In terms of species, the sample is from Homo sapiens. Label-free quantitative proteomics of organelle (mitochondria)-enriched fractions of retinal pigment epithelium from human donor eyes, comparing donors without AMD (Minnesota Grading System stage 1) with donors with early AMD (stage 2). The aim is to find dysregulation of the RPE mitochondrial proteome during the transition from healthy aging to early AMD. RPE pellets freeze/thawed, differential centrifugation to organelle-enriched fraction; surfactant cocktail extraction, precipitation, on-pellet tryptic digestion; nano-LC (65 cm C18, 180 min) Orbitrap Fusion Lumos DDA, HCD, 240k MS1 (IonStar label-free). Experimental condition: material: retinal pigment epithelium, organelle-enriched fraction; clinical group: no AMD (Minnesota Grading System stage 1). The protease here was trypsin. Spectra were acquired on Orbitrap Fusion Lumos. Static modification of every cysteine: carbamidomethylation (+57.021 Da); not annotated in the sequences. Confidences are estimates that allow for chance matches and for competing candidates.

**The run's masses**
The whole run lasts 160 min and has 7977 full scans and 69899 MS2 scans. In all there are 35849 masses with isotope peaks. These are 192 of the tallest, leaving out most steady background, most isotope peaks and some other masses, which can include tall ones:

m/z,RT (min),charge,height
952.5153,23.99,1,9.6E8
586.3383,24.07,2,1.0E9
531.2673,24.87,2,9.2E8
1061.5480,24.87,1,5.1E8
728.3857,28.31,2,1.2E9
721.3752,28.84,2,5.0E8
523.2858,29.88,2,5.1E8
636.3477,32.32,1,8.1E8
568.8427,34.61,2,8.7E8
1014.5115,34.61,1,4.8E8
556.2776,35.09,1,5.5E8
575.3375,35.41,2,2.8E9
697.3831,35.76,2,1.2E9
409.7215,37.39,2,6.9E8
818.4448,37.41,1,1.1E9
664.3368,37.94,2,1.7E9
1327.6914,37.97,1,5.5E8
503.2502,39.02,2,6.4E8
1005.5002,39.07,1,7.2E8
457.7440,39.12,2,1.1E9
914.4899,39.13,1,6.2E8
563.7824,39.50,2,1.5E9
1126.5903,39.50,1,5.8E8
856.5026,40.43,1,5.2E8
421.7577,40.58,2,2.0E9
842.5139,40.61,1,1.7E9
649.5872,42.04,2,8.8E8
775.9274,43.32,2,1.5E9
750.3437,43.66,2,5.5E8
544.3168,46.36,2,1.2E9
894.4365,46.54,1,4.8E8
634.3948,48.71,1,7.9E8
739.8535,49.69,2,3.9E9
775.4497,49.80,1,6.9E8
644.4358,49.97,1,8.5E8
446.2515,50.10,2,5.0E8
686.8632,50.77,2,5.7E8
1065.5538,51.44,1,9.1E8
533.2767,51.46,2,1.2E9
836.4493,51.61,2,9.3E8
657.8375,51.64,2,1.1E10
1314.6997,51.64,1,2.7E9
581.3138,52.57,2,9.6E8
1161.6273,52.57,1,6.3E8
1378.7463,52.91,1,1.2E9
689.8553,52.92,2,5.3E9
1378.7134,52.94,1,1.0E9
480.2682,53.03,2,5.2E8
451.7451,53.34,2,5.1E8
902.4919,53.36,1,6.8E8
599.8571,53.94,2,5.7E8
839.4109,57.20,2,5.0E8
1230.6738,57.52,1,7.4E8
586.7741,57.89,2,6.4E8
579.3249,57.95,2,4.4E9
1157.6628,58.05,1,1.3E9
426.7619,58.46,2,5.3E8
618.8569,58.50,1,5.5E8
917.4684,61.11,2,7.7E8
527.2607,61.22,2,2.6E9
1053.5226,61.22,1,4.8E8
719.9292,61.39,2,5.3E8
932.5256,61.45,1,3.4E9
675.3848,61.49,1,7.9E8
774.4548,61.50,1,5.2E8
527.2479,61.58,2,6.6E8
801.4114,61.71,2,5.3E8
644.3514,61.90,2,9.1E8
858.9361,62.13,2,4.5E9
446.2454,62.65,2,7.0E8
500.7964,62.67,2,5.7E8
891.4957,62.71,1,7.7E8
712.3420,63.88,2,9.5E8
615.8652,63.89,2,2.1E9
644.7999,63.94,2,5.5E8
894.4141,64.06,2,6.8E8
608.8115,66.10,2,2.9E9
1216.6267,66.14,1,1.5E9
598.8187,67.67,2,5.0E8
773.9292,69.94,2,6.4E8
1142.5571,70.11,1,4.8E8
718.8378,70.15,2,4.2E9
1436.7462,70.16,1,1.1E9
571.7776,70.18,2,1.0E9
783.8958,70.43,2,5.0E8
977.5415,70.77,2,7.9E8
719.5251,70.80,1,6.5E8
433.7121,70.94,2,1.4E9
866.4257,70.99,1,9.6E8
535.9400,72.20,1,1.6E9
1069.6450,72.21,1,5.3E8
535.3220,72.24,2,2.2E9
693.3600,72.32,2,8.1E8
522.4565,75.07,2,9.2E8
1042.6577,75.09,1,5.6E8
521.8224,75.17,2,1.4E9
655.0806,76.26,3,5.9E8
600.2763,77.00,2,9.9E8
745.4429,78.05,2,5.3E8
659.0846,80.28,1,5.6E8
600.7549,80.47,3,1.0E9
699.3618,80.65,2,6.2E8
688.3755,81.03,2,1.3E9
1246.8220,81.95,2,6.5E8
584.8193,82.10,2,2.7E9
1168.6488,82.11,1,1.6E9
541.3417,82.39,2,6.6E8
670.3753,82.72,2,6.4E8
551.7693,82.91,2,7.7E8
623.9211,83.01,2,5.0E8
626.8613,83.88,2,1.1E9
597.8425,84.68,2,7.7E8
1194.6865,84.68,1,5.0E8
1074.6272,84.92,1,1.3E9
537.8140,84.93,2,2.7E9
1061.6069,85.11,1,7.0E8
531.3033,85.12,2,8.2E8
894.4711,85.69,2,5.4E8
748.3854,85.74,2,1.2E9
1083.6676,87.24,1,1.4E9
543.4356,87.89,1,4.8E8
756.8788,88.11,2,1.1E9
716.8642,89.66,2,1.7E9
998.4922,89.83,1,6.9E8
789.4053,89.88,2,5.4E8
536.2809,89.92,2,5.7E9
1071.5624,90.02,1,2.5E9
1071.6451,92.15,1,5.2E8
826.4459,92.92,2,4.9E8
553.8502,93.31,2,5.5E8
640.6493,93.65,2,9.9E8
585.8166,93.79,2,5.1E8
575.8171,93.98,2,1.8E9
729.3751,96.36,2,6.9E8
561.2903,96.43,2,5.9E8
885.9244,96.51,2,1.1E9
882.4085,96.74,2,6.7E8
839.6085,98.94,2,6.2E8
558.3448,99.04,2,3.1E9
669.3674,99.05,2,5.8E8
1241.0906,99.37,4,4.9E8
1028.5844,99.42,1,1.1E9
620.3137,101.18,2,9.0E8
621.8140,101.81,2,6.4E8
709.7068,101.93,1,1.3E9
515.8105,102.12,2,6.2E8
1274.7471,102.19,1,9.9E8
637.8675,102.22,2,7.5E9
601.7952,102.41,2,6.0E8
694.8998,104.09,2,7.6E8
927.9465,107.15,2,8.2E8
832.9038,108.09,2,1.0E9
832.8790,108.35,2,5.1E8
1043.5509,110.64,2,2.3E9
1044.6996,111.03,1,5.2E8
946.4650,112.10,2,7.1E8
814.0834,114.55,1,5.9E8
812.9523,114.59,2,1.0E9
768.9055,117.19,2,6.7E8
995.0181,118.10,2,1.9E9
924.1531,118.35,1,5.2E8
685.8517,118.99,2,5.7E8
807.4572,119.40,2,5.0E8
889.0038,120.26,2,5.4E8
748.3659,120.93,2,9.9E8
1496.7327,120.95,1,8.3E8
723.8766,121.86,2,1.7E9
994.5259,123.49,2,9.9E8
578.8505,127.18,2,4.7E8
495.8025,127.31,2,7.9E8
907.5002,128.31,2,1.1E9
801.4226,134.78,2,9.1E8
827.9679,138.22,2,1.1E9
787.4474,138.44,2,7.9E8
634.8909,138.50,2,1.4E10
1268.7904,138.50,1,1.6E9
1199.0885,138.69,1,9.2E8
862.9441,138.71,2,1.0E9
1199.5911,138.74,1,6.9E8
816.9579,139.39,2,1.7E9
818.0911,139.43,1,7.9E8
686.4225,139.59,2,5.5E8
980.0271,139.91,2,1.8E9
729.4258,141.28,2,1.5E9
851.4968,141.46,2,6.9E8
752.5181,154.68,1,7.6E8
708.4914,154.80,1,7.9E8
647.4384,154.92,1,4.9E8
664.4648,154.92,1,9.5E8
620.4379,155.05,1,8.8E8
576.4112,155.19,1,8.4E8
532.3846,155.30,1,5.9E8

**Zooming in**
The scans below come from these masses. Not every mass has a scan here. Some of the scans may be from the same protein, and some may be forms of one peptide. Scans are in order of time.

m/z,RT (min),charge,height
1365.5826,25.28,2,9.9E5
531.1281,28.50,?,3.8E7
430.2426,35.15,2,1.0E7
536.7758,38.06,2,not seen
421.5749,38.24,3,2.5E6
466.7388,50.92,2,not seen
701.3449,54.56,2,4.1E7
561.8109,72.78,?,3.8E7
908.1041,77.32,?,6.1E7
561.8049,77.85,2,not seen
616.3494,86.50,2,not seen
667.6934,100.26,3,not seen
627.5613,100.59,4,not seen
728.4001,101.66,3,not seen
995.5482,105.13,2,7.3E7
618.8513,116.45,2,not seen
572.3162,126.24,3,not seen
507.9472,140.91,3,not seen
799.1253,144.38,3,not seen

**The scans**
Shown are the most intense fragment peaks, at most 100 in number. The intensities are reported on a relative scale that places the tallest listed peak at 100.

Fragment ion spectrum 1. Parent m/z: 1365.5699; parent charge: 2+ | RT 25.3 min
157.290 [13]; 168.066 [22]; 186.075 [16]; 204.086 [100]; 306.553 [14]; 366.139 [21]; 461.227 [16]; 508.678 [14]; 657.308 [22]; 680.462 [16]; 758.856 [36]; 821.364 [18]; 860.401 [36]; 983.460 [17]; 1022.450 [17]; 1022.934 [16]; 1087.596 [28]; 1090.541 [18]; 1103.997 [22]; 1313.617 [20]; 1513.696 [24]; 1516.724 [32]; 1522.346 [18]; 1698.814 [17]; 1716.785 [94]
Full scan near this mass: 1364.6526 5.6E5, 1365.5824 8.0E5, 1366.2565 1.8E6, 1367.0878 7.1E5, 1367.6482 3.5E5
Fragment assignments: 204.086: HexNAc oxonium, 1716.785: Y1, 1513.696: Y0, 657.308: y(13)^2+, 168.066: HexNAc-2H2O oxonium, 366.139: HexHexNAc oxonium, 1313.617: y(13), 821.364: y(8), 186.075: HexNAc-H2O oxonium, 461.227: y(4)
Ranking:
1. AEPPLN(HexNAc2Hex5)ASASDQGEK 0.90
Source protein: Hypoxia up-regulated protein 1 (HYOU1, Q9Y4L1)

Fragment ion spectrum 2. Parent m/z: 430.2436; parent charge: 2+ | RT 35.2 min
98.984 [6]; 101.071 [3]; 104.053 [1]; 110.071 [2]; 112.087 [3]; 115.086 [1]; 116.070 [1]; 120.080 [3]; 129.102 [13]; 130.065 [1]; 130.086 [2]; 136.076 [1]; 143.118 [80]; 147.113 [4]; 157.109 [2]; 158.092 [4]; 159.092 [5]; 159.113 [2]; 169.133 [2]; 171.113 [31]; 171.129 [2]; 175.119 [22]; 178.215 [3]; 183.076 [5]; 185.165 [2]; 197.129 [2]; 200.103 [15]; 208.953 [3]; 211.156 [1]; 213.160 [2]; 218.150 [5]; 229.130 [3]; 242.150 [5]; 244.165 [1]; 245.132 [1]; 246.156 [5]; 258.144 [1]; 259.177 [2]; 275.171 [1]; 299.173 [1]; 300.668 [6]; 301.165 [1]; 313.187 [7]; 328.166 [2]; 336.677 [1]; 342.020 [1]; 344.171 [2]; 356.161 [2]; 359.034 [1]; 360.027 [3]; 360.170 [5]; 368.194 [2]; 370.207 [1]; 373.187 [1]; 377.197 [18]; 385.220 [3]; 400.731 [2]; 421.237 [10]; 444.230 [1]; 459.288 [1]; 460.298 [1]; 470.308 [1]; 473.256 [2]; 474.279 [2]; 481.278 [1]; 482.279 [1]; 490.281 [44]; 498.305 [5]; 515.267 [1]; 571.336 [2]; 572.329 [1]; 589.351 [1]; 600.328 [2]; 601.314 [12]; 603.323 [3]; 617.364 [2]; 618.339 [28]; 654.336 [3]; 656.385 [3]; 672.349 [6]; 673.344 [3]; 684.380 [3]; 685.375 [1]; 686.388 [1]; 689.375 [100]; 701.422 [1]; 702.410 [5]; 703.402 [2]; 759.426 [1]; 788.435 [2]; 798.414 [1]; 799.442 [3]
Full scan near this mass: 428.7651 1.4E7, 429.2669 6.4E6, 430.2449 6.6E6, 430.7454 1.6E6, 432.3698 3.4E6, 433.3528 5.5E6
Fragment assignments: 689.375: y(6), 143.118: a(2), 490.281: y(4), 171.113: b(2), 618.339: y(5), 175.119: y(1), 377.197: y(3), 200.103: internal-AQ, 601.314: y(5)-NH3, 421.237: p-H2O^2+, 313.187: internal-AQL, 672.349: y(6)-NH3, 246.156: y(2), 242.150: b(3), 360.170: y(3)-NH3, 158.092: y(1)-NH3, 229.130: y(2)-NH3, 112.087: R-NH3 immonium, 101.071: Q immonium, 157.109: y(1)-H2O, 473.256: y(4)-NH3, 685.375: b(7), 370.207: b(4), 444.230: internal-AQLM, 336.677: y(6)-NH3^2+, 245.132: internal-LM, 373.187: internal-QLM, 299.173: internal-VAQ, 104.053: M immonium
Ranking:
1. AVAQLMAR 0.99
Source protein: 3-oxoacyl-[acyl-carrier-protein] reductase (CBR4, Q8N4T8)

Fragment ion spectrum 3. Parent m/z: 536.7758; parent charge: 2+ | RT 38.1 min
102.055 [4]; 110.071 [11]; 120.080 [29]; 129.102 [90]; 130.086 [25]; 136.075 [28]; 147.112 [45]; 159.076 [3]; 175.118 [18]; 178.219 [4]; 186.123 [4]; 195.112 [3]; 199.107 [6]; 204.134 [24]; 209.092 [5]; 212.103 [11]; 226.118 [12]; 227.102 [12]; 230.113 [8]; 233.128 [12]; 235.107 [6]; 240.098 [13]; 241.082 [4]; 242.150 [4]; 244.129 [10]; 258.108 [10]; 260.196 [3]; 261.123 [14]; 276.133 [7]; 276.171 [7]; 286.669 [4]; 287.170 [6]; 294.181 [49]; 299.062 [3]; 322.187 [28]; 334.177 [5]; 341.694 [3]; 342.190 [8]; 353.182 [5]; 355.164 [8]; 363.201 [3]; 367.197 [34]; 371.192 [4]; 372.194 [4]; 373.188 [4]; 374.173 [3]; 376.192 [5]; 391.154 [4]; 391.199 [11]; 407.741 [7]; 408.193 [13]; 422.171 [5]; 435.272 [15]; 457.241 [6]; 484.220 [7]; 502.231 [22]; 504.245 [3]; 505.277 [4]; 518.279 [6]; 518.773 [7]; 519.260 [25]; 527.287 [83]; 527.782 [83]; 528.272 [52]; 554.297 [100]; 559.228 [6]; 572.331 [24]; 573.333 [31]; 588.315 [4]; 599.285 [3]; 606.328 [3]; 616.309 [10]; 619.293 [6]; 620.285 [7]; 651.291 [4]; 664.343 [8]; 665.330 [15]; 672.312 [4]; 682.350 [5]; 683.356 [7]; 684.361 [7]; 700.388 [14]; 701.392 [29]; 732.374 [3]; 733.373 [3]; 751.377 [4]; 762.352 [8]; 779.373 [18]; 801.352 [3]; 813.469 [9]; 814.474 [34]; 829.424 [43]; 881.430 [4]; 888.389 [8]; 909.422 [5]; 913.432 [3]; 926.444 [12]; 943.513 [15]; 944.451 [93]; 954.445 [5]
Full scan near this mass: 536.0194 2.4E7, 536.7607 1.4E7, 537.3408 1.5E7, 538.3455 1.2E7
Fragment assignments: 554.297: y(4), 944.451: y(7), 129.102: y(1)-H2O, 294.181: y(2), 147.112: y(1), 829.424: y(6), 120.080: F immonium, 136.075: Y immonium, 519.260: b(4), 130.086: y(1)-NH3, 502.231: b(4)-NH3, 779.373: b(6), 665.330: y(5)-NH3, 261.123: internal-PY, 408.193: internal-PYF, 926.444: b(7), 226.118: b(2)-H2O, 227.102: b(2)-NH3, 233.128: internal-PY-CO, 391.199: b(3), 616.309: b(5), 244.129: b(2), 762.352: b(6)-NH3, 276.133: internal-FQ, 276.171: y(2)-H2O, 457.241: y(3), 909.422: b(7)-NH3, 682.350: y(5), 751.377: a(6), 373.188: b(3)-H2O, 588.315: a(5), 599.285: b(5)-NH3, 374.173: b(3)-NH3, 363.201: a(3)
Ranking:
1. KDFQPYFK 0.99
Source protein: Peroxiredoxin-like 2A (PRXL2A, Q9BRX8)

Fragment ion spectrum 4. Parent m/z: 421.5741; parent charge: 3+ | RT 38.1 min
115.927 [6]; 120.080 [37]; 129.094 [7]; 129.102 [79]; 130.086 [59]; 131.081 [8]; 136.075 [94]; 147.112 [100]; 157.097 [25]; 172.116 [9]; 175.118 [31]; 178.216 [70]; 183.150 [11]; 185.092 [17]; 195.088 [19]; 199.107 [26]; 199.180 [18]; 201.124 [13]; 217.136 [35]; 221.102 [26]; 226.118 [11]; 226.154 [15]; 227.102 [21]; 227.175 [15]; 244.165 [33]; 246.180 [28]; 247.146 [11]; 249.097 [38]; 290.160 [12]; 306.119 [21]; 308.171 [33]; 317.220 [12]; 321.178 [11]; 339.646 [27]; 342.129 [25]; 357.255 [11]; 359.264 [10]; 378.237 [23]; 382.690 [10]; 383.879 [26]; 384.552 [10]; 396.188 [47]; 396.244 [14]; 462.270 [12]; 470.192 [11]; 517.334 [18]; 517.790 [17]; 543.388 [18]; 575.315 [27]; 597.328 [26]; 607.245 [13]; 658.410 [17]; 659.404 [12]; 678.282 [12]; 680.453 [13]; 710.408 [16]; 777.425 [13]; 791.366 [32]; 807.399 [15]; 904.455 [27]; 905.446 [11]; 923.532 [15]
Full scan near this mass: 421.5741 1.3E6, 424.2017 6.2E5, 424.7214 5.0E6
Fragment assignments: 147.112: y(1), 129.102: y(1)-H2O, 130.086: y(1)-NH3, 396.188: b(7)^2+, 791.366: b(7), 246.180: y(2), 904.455: b(8), 575.315: y(10)^2+, 383.879: y(10)^3+, 342.129: internal-PED, 543.388: y(5), 517.790: y(9)-H2O^2+, 923.532: y(8), 396.244: y(7)-NH3^2+, 680.453: y(6), 607.245: internal-PEDQH, 678.282: internal-PEDQHA, 462.270: y(8)^2+, 183.150: a(2), 359.264: y(3)
Ranking:
1. IPEDQHALLVK 0.99
Source protein: E3 UFM1-protein ligase 1 (UFL1, O94874)

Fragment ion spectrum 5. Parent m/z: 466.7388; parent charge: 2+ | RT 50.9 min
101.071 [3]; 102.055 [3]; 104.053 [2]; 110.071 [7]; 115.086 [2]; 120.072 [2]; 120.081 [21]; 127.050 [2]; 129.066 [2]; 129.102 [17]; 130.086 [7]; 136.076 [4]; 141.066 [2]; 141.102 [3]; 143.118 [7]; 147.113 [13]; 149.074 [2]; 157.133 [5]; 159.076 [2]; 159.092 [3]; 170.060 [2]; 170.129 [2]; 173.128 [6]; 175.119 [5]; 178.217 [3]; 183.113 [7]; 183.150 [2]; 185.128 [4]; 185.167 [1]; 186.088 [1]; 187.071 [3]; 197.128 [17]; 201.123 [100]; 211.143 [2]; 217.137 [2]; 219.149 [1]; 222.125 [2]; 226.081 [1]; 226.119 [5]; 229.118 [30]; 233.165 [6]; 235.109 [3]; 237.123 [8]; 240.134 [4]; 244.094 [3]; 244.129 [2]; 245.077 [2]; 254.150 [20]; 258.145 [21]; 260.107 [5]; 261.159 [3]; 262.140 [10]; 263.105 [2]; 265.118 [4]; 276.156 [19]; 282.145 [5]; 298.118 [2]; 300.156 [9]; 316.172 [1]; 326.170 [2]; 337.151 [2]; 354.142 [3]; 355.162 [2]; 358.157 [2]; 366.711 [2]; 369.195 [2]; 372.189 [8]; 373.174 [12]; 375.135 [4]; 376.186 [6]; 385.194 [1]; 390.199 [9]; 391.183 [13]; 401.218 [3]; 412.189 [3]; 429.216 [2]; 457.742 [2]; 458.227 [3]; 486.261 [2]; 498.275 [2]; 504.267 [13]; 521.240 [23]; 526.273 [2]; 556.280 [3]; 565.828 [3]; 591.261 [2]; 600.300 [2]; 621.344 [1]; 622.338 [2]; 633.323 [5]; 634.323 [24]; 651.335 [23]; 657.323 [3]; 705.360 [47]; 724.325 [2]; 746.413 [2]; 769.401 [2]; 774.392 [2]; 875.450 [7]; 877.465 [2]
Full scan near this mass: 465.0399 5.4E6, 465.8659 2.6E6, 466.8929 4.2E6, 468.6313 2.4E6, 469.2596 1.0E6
Fragment assignments: nothing assigned
Ranking: none found

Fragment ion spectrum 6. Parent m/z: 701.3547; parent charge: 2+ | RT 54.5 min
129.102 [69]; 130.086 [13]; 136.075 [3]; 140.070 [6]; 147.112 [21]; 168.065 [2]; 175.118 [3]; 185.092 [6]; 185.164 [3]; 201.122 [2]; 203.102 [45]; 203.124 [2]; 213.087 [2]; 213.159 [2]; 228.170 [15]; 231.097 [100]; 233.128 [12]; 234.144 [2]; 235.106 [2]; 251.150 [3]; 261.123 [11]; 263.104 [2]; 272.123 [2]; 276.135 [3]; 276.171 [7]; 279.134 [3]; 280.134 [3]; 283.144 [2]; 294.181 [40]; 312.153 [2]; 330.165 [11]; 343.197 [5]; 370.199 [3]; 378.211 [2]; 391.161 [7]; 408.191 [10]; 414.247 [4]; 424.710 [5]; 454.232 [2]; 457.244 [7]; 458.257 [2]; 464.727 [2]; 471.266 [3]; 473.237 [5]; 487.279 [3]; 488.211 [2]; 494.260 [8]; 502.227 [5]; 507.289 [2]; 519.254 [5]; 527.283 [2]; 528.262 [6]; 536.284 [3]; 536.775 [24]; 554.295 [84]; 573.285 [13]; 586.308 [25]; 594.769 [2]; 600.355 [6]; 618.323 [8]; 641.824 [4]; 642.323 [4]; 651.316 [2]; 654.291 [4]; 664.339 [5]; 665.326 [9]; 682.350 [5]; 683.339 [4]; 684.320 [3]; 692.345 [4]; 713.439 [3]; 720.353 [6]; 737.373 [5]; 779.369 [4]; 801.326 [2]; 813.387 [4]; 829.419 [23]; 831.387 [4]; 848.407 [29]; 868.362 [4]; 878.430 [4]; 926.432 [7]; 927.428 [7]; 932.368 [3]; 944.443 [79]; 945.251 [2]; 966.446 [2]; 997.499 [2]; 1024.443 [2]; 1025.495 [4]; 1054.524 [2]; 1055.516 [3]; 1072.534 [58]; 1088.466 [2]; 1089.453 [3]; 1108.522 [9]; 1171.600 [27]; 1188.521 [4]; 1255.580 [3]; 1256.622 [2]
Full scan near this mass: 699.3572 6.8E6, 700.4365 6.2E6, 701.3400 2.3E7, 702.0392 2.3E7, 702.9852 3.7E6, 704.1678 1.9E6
Relative to scan 3, the neutral mass is about 329.16 Da heavier. Recurring here: scan 3's y(1), y(2), y(3), y(4), y(5), y(6) and y(7). Shifted by that mass: that scan's b(2) to 573.285 (b(5) here), b(3) to 720.353 (b(6) here), b(4) to 848.407 (b(7) here), b(6) to 1108.522 (b(9) here), b(7) to 1255.580 (b(10) here).
Fragment assignments: 231.097: b(2), 554.295: y(4), 944.443: y(7), 129.102: y(1)-H2O, 1072.534: y(8), 203.102: a(2), 294.181: y(2), 848.407: b(7), 1171.600: y(9), 586.308: y(9)^2+, 536.775: y(8)^2+, 829.419: y(6), 147.112: y(1), 228.170: internal-VK, 573.285: b(5), 130.086: y(1)-NH3, 233.128: internal-PY-CO, 330.165: b(3), 261.123: internal-PY, 408.191: internal-PYF, 665.326: y(5)-NH3, 1108.522: b(9), 276.171: y(2)-H2O, 391.161: internal-DFQ, 457.244: y(3), 927.428: y(7)-NH3, 926.432: y(7)-H2O, 720.353: b(6), 528.262: y(8)-NH3^2+, 519.254: internal-KDFQ, 343.197: internal-VKD, 424.710: b(7)^2+, 682.350: y(5), 473.237: b(8)^2+, 642.323: y(10)-NH3^2+, 692.345: p-H2O^2+, 831.387: b(7)-NH3, 641.824: y(10)-H2O^2+, 1255.580: b(10), 276.135: internal-FQ, 536.284: y(4)-H2O, 1055.516: y(8)-NH3, 136.075: Y immonium, 213.087: b(2)-H2O, 263.104: internal-DF, 312.153: b(3)-H2O, 235.106: internal-DF-CO, 488.211: internal-DFQP, 458.257: b(4), 1054.524: y(8)-H2O, 464.727: b(8)-NH3^2+
Ranking:
1. TEVKDFQPYFK 0.99
Source protein: Peroxiredoxin-like 2A (PRXL2A, Q9BRX8)

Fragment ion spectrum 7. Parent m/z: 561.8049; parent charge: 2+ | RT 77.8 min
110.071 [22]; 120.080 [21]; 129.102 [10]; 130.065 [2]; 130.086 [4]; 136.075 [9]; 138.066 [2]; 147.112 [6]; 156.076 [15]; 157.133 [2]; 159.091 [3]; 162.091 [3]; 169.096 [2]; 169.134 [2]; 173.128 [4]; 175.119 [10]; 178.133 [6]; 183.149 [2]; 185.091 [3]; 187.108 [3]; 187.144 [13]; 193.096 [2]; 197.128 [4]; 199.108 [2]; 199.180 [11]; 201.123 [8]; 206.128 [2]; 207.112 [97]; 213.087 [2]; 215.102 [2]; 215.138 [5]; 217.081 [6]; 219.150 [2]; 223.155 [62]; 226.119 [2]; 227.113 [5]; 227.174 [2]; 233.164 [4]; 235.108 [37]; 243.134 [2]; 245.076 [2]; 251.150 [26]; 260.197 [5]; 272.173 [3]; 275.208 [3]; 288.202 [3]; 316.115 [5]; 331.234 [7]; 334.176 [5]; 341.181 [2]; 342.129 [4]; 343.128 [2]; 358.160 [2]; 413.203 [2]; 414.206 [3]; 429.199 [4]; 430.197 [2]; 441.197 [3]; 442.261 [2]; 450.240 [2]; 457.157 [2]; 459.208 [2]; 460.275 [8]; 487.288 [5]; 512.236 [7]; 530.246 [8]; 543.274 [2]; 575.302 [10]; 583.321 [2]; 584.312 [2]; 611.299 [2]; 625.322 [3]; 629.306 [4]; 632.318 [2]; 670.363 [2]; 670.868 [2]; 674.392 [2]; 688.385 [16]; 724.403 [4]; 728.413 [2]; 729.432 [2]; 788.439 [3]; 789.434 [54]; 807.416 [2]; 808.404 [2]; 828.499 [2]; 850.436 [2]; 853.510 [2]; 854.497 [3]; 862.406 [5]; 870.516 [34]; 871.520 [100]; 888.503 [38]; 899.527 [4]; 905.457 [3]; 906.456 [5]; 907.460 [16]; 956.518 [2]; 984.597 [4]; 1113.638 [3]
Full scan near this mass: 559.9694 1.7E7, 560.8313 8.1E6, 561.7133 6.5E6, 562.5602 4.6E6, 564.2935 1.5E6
Fragment assignments: 207.112: a(2), 789.434: y(7), 888.503: y(8), 235.108: b(2), 120.080: F immonium, 688.385: y(6), 129.102: y(1)-H2O, 575.302: y(5), 460.275: y(4), 331.234: y(3), 147.112: y(1), 334.176: b(3), 260.197: y(2), 316.115: internal-DEA, 429.199: internal-LDEA, 130.086: y(1)-NH3, 459.208: internal-TLDE, 442.261: y(4)-H2O, 358.160: internal-LDE
Ranking:
1. SFVTLDEAIK 0.99
Source protein: V-type proton ATPase subunit D (ATP6V1D, Q9Y5K8)

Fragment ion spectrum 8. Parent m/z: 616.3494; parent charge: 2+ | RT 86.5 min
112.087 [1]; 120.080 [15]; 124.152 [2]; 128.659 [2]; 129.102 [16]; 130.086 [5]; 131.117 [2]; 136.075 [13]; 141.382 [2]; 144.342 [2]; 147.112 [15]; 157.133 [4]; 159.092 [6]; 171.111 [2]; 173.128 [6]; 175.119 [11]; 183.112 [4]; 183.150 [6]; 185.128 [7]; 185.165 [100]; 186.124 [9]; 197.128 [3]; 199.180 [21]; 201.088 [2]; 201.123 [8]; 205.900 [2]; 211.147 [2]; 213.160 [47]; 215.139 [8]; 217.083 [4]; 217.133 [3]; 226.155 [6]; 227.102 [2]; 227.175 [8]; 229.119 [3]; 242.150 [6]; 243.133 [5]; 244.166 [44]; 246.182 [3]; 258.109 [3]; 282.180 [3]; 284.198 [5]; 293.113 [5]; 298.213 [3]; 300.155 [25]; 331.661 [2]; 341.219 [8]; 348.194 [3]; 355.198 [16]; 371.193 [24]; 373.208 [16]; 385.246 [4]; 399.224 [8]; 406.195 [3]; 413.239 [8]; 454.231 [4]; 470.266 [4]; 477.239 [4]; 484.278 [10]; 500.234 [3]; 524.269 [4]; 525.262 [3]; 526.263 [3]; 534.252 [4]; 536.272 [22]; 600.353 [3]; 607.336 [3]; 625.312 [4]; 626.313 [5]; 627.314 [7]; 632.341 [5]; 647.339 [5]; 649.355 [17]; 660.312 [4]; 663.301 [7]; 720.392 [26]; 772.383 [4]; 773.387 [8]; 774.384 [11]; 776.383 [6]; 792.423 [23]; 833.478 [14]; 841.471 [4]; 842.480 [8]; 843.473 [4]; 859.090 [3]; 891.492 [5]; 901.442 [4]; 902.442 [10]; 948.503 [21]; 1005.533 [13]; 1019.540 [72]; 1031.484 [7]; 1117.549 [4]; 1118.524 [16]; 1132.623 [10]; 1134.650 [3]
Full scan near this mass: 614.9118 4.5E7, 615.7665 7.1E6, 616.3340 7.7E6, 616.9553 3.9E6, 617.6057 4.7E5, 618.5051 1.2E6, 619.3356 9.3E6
Fragment assignments: 185.165: a(2), 1019.540: y(9), 213.160: b(2), 244.166: y(2), 720.392: y(6), 300.155: internal-LAD, 371.193: internal-ADLA, 536.272: y(4), 948.503: y(8), 649.355: y(5), 355.198: y(3)-H2O, 373.208: y(3), 129.102: y(1)-H2O, 147.112: y(1), 833.478: y(7), 136.075: Y immonium, 1132.623: y(10), 201.123: internal-DL-CO, 413.239: internal-LADL, 399.224: b(4), 185.128: internal-LA, 226.155: y(2)-H2O, 284.198: b(3), 130.086: y(1)-NH3, 293.113: internal-YE, 157.133: internal-LA-CO, 229.119: internal-DL, 348.194: internal-AIY, 406.195: internal-IYE, 298.213: internal-LAI, 227.102: internal-EP
Ranking:
1. VLADLAIYEPK 0.99
Source protein: Large ribosomal subunit protein bL20m (MRPL20, Q9BYC9)

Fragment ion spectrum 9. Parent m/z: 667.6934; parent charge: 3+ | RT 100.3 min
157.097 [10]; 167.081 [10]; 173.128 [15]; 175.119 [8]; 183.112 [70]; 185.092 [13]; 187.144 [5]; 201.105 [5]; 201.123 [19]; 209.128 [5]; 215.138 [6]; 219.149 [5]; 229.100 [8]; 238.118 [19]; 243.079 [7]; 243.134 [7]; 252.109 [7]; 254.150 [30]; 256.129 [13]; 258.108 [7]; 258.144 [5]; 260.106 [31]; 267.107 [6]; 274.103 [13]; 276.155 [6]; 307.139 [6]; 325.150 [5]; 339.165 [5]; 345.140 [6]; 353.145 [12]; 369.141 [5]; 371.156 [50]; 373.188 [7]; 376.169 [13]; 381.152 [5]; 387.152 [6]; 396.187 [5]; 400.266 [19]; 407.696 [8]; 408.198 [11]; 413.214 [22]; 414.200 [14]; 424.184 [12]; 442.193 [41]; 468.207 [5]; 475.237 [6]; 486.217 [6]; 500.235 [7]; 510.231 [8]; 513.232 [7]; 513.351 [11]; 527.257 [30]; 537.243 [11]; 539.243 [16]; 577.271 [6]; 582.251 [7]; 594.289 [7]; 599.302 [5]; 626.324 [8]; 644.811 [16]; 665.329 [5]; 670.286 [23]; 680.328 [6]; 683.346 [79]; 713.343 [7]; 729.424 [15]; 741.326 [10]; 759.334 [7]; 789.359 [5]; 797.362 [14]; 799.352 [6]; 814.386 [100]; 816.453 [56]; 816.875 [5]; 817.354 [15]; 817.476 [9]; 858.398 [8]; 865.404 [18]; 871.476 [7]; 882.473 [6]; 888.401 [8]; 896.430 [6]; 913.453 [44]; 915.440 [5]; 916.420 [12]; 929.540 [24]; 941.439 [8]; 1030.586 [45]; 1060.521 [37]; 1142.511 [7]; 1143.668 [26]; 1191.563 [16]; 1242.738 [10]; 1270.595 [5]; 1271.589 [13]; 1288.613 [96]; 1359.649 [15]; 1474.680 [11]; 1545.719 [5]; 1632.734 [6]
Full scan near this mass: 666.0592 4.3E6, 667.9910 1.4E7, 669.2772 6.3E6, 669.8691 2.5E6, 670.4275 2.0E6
Fragment assignments: 816.453: y(7), 1030.586: y(9), 260.106: b(2), 1143.668: y(10), 929.540: y(8), 400.266: y(3), 729.424: y(6), 513.351: y(4), 1242.738: y(11), 741.326: b(6)-H2O, 858.398: b(7), 175.119: y(1), 243.079: b(2)-NH3, 759.334: b(6), 373.188: b(3)
Ranking:
1. MQLEEQVLTISSEIPKR 0.99
Source protein: RAD50-interacting protein 1 (RINT1, Q6NUQ1)

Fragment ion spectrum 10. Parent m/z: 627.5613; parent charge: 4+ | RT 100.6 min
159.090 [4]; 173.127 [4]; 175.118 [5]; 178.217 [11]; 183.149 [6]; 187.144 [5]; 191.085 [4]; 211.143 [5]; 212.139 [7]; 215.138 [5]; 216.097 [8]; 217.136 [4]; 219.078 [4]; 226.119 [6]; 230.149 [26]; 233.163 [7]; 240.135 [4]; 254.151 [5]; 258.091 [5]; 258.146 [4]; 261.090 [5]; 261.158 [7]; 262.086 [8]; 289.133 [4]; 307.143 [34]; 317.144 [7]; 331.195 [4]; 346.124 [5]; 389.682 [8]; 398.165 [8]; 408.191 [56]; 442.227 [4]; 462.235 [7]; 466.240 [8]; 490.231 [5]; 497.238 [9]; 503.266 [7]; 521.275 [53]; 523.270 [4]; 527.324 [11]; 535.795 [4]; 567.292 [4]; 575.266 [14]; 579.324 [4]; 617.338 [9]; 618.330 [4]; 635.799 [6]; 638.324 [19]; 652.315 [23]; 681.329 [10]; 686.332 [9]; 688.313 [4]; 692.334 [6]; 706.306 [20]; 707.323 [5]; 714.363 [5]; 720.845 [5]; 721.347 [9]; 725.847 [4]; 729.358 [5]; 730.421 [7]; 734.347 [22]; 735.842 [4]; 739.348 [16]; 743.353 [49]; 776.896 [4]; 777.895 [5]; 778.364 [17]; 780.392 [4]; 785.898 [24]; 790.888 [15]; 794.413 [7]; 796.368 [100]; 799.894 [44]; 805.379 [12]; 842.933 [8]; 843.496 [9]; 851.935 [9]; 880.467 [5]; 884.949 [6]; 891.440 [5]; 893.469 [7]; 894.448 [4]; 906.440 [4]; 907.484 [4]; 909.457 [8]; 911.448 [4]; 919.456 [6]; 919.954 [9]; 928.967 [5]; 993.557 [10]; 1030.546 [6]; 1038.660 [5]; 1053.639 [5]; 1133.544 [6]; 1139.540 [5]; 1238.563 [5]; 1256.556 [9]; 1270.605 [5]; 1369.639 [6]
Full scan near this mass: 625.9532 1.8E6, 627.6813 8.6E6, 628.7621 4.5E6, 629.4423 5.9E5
Fragment assignments: 796.368: y(7), 408.191: y(3), 521.275: y(4), 743.353: b(13)^2+, 799.894: b(14)^2+, 307.143: y(2), 230.149: b(2), 652.315: y(5), 734.347: b(13)-H2O^2+, 706.306: b(6), 778.364: y(7)-H2O, 739.348: y(6), 790.888: b(14)-H2O^2+, 575.266: b(5), 805.379: b(7), 919.954: b(17)-NH3^2+, 686.332: b(12)^2+, 851.935: y(15)^2+, 466.240: internal-SQLH, 262.086: internal-TC, 909.457: y(8), 842.933: y(15)-H2O^2+, 389.682: y(7)-H2O^2+, 216.097: internal-SQ, 212.139: b(2)-H2O, 503.266: y(4)-H2O, 884.949: b(16)^2+, 1133.544: b(10), 919.456: b(17)-H2O^2+, 1139.540: y(20)^2+, 346.124: internal-TED, 215.138: internal-LT, 187.144: internal-LT-CO, 1270.605: b(11), 891.440: y(8)-H2O, 219.078: internal-SM, 191.085: internal-SM-CO, 289.133: y(2)-H2O, 240.135: internal-LGS-H2O, 258.146: internal-LGS, 331.195: b(3), 442.227: b(4)-H2O
Ranking:
1. TKTEDMVSQLHTNLLGSMLTCK 0.99
Source protein: 3-oxoacyl-[acyl-carrier-protein] reductase (CBR4, Q8N4T8)

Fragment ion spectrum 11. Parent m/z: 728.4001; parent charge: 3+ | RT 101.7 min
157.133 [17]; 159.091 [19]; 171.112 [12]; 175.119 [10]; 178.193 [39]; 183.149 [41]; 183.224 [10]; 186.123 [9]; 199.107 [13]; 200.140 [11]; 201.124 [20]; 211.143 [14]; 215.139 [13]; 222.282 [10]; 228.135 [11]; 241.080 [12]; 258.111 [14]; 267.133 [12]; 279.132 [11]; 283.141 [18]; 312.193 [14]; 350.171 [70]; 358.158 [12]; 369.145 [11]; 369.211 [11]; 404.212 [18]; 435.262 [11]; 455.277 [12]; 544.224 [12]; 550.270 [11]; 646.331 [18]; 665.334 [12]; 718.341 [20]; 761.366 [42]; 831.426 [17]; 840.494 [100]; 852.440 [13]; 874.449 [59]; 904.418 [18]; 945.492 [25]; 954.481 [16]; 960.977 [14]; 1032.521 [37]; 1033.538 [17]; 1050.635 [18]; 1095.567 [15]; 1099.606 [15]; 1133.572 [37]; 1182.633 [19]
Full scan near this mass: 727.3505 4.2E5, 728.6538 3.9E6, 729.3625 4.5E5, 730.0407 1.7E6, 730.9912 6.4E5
Fragment assignments: 840.494: b(8), 874.449: y(8), 761.366: y(7), 1032.521: y(10), 1133.572: y(11), 945.492: y(9), 201.124: y(2)-NH3, 1050.635: b(10), 404.212: y(4), 646.331: y(6), 312.193: internal-PIT, 267.133: y(5)^2+, 200.140: y(2)-H2O
Ranking:
1. KILNNSGLPITSAIDLEDAAK 0.90
Source protein: Succinate--CoA ligase [GDP-forming] subunit beta, mitochondrial (SUCLG2, Q96I99)

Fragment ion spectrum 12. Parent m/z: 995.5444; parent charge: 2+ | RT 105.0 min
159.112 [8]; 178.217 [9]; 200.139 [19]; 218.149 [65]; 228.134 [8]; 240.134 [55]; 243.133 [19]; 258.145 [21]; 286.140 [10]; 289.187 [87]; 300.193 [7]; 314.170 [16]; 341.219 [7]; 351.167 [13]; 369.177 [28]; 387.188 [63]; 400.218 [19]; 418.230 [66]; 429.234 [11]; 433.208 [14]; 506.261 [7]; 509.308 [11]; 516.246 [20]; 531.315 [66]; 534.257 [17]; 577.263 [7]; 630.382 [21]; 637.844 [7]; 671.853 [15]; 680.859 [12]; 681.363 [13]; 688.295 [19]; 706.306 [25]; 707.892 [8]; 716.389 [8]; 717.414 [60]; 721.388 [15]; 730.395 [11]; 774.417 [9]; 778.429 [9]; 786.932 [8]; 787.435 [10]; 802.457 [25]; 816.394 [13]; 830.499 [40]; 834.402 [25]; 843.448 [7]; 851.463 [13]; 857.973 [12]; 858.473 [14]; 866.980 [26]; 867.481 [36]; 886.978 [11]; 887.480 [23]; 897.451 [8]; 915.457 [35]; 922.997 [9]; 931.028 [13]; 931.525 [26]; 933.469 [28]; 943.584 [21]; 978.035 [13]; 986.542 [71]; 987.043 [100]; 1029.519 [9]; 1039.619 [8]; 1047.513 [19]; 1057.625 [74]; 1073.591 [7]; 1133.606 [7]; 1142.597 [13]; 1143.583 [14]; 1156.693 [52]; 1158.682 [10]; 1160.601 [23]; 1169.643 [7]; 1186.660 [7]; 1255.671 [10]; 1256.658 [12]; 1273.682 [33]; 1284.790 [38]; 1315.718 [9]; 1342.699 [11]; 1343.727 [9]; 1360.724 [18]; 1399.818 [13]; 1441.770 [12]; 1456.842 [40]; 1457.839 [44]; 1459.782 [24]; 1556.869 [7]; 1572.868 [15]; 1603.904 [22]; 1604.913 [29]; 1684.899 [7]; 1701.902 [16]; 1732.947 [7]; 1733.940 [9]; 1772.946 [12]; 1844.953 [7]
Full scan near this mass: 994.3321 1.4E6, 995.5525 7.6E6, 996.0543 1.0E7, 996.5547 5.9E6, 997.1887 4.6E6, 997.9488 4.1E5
Fragment assignments: 987.043: p-NH3^2+, 289.187: y(3), 1057.625: y(10), 986.542: p-H2O^2+, 418.230: y(4), 531.315: y(5), 218.149: y(2), 387.188: b(3), 717.414: y(7), 240.134: b(2)-H2O, 1156.693: y(11), 1457.839: y(14) isotope, 1456.842: y(14), 830.499: y(8), 1284.790: y(12), 867.481: y(16)^2+ isotope, 915.457: b(8)-H2O, 1273.682: b(11), 1604.913: y(15) isotope, 933.469: b(8), 369.177: b(3)-H2O, 866.980: y(16)^2+, 931.525: y(17)^2+ isotope, 834.402: b(7), 802.457: y(15)^2+, 706.306: b(6), 1459.782: b(13), 1160.601: b(10), 1603.904: y(15), 258.145: b(2), 943.584: y(9), 630.382: y(6), 516.246: b(4)-H2O, 243.133: internal-LE, 688.295: b(6)-H2O, 1047.513: b(9), 200.139: y(2)-H2O, 400.218: y(4)-H2O, 1360.724: b(12), 534.257: b(4), 1701.902: b(15), 314.170: internal-LEA, 671.853: b(12)-H2O^2+, 721.388: b(13)-H2O^2+, 1572.868: b(14), 858.473: y(16)-NH3^2+, 816.394: b(7)-H2O, 1399.818: y(13), 681.363: b(12)^2+ isotope, 851.463: b(15)^2+, 931.028: y(17)^2+, 1256.658: b(11)-NH3, 857.973: y(16)-H2O^2+, 680.859: b(12)^2+, 1441.770: b(13)-H2O, 1772.946: b(16), 730.395: b(13)^2+, 1342.699: b(12)-H2O, 429.234: internal-SVLE, 886.978: b(16)^2+, 1255.671: b(11)-H2O, 787.435: b(14)^2+ isotope, 1733.940: y(16) isotope, 778.429: b(14)-NH3^2+, 1039.619: y(10)-H2O, 228.134: internal-NL, 786.932: b(14)^2+, 1732.947: y(16), 506.261: a(4), 300.193: internal-LSV, 341.219: internal-NLL
Ranking:
1. EKEFGDKVNLLSVLEAAK 0.99
Source protein: Peroxiredoxin-like 2A (PRXL2A, Q9BRX8)

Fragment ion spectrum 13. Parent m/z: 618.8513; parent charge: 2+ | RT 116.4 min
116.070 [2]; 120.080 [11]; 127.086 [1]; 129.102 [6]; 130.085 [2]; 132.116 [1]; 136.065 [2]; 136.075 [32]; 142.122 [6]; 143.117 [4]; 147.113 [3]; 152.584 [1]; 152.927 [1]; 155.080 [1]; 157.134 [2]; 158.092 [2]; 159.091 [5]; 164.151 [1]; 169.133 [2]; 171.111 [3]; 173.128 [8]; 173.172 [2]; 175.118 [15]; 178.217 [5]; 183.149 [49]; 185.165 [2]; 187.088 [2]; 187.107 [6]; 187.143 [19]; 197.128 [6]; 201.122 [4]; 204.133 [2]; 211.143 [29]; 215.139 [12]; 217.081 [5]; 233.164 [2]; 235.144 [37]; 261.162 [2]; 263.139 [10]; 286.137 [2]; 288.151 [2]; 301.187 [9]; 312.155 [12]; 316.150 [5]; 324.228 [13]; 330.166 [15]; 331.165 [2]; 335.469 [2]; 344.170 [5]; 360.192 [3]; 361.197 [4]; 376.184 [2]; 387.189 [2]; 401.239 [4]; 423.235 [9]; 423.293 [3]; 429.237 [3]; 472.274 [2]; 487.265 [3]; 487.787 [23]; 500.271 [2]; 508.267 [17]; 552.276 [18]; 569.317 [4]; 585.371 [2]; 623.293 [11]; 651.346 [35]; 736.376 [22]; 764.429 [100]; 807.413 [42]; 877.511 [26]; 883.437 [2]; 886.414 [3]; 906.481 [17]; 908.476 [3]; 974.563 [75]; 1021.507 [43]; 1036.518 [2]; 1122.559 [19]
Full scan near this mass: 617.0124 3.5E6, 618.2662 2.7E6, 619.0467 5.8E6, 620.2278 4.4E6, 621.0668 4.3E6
Fragment assignments: 764.429: y(6), 974.563: y(8), 183.149: internal-PI-CO, 235.144: a(2), 651.346: y(5), 136.075: Y immonium, 211.143: internal-PI, 877.511: y(7), 487.787: y(8)^2+, 552.276: y(4), 175.118: y(1), 324.228: internal-PIL, 120.080: F immonium, 263.139: b(2), 423.235: y(3), 569.317: y(9)^2+, 423.293: internal-PILV, 360.192: b(3), 376.184: internal-VEF, 158.092: y(1)-NH3
Ranking:
1. VYPILVEFTR 0.99
Source protein: Hypoxia up-regulated protein 1 (HYOU1, Q9Y4L1)

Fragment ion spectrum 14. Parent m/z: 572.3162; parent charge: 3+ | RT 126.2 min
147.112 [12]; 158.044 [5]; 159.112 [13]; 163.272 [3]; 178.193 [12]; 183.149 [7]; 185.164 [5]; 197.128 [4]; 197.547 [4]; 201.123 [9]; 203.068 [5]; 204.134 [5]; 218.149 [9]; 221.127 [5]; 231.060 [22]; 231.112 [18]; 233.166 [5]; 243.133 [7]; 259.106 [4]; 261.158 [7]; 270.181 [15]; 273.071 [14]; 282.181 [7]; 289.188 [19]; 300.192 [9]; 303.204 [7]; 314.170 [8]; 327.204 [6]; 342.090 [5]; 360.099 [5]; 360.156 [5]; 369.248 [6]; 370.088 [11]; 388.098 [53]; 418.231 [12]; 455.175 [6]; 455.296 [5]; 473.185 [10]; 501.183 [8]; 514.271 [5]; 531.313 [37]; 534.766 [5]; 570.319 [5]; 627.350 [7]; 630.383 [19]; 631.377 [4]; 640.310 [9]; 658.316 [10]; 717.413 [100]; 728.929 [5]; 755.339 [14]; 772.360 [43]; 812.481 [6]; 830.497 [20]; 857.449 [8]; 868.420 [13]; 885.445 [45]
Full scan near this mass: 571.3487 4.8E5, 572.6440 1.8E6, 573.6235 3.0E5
Relative to scan 12, this peptide measures about 275.15 Da lighter. Shared peaks include scan 12's y(2), y(3), y(4), y(5), y(6), y(7) and y(8). Moved by the same mass: scan 12's b(4) to 259.106 (b(2) here), b(8) to 658.316 (b(6) here), b(9) to 772.360 (b(7) here), b(10) to 885.445 (b(8) here).
Fragment assignments: 717.413: y(7), 885.445: b(8), 772.360: b(7), 531.313: y(5), 830.497: y(8), 630.383: y(6), 289.188: y(3), 231.112: a(2), 755.339: b(7)-NH3, 868.420: b(8)-NH3, 418.231: y(4), 147.112: y(1), 658.316: b(6), 218.149: y(2), 201.123: y(2)-NH3, 300.192: internal-LSV, 640.310: b(6)-H2O, 857.449: a(8), 314.170: internal-LEA, 243.133: internal-LE, 282.181: internal-LSV-H2O, 812.481: y(8)-H2O, 327.204: internal-VNL, 728.929: y(14)^2+, 534.766: b(10)-NH3^2+, 455.296: internal-KVNL, 259.106: b(2)
Ranking:
1. (pyro)-EFGDKVNLLSVLEAAK 0.70
2. something unlisted 0.30
Source protein: Peroxiredoxin-like 2A (PRXL2A, Q9BRX8), if the peptide is right

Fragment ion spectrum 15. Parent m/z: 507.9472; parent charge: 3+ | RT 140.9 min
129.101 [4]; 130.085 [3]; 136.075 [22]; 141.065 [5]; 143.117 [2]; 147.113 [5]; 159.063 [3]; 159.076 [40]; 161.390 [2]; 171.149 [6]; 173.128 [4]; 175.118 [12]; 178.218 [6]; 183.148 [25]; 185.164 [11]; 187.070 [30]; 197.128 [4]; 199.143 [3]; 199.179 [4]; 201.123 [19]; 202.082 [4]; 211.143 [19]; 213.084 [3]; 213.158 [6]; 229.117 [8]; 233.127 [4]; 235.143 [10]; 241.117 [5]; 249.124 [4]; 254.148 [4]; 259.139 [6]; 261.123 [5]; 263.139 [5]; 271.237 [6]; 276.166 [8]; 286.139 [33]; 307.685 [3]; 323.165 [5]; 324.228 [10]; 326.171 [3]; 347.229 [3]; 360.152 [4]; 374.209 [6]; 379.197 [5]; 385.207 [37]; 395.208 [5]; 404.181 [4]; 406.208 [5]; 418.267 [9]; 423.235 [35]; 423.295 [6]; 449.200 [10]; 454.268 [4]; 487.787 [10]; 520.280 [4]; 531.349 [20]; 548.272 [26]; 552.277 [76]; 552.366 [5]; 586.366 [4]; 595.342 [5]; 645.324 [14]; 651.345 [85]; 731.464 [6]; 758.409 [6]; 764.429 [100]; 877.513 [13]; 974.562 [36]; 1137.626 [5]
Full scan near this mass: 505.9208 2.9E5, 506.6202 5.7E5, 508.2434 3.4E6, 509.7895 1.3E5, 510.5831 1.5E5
Relative to scan 13, the neutral mass is about 285.13 Da heavier. The peaks in common include scan 13's y(1), y(3), y(4), y(5), y(6), y(7), y(8) and y(8)^2+. Moved by the same mass: that scan's b(2) to 548.272 (b(5) here), b(3) to 645.324 (b(6) here).
Fragment assignments: 764.429: y(6), 651.345: y(5), 552.277: y(4), 159.076: a(2), 385.207: b(4), 974.562: y(8), 423.235: y(3), 286.139: b(3), 187.070: b(2), 548.272: b(5), 183.148: internal-PI-CO, 136.075: Y immonium, 211.143: internal-PI, 645.324: b(6), 877.513: y(7), 175.118: y(1), 185.164: internal-LV-CO, 235.143: internal-VY-CO, 324.228: internal-PIL, 487.787: y(8)^2+, 276.166: y(2), 374.209: y(6)-NH3^2+, 758.409: b(7), 423.295: internal-PILV, 259.139: y(2)-NH3, 171.149: internal-VV-CO, 213.158: internal-LV, 406.208: y(3)-NH3, 261.123: internal-YP, 263.139: internal-VY, 1137.626: y(9), 249.124: internal-FT, 233.127: internal-YP-CO, 520.280: a(5), 199.143: internal-VV
Ranking:
1. DAVVYPILVEFTR 0.99
Source protein: Hypoxia up-regulated protein 1 (HYOU1, Q9Y4L1)
Another precursor seems to contribute: DLNSDMDSILASLK, 3+, precursor 507.92. Ions: 147.113: y(1), 229.117: b(2), 347.229: y(3), 418.267: y(4), 531.349: y(5), 731.464: y(7)

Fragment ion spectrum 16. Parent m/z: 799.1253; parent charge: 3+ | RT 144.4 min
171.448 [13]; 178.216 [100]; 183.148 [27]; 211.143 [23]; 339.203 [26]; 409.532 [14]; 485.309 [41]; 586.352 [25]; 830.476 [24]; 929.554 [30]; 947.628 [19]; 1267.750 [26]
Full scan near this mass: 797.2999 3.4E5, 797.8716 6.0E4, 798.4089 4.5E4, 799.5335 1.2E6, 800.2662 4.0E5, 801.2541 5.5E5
Fragment assignments: 485.309: y(4), 929.554: y(8), 339.203: internal-PIQ, 1267.750: y(11), 586.352: y(5), 830.476: y(7)
Ranking:
1. YSLPASPSVILPIQVMLTPLQK 0.60
2. something unlisted 0.40
Source protein: RAD50-interacting protein 1 (RINT1, Q6NUQ1), if the peptide is right

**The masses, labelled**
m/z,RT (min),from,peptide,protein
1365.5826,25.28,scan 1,AEPPLN(HexNAc2Hex5)ASASDQGEK,HYOU1
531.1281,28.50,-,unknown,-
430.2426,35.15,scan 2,AVAQLMAR,CBR4
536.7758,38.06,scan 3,KDFQPYFK,PRXL2A
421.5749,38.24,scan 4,IPEDQHALLVK,UFL1
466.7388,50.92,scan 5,unknown,-
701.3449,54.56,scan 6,TEVKDFQPYFK,PRXL2A
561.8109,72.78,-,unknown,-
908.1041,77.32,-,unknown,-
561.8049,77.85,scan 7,SFVTLDEAIK,ATP6V1D
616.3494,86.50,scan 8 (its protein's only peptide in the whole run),VLADLAIYEPK,MRPL20 (rests on one peptide)
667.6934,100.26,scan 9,MQLEEQVLTISSEIPKR,RINT1
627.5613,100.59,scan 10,TKTEDMVSQLHTNLLGSMLTCK,CBR4
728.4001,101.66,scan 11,KILNNSGLPITSAIDLEDAAK,SUCLG2
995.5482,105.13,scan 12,EKEFGDKVNLLSVLEAAK,PRXL2A
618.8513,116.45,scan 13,VYPILVEFTR,HYOU1
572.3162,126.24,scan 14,(pyro)-EFGDKVNLLSVLEAAK (uncertain),"PRXL2A, if the peptide is right"
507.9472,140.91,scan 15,DAVVYPILVEFTR,HYOU1
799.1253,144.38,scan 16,YSLPASPSVILPIQVMLTPLQK (uncertain),"RINT1, if the peptide is right"

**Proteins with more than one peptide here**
- Scans 1, 13 and 15: 3 peptides of Hypoxia up-regulated protein 1 (HYOU1, Q9Y4L1). These scans cover residues 439-451 and 926-940 of its 999 residues.
- Scans 2 and 10: 2 peptides of 3-oxoacyl-[acyl-carrier-protein] reductase (CBR4, Q8N4T8). These scans cover residues 17-24 and 95-116 of its 237 residues.
- Scans 3, 6 and 12: 3 peptides of Peroxiredoxin-like 2A (PRXL2A, Q9BRX8). These scans cover residues 119-129 and 200-217 of its 229 residues. Scan 14 may belong here too.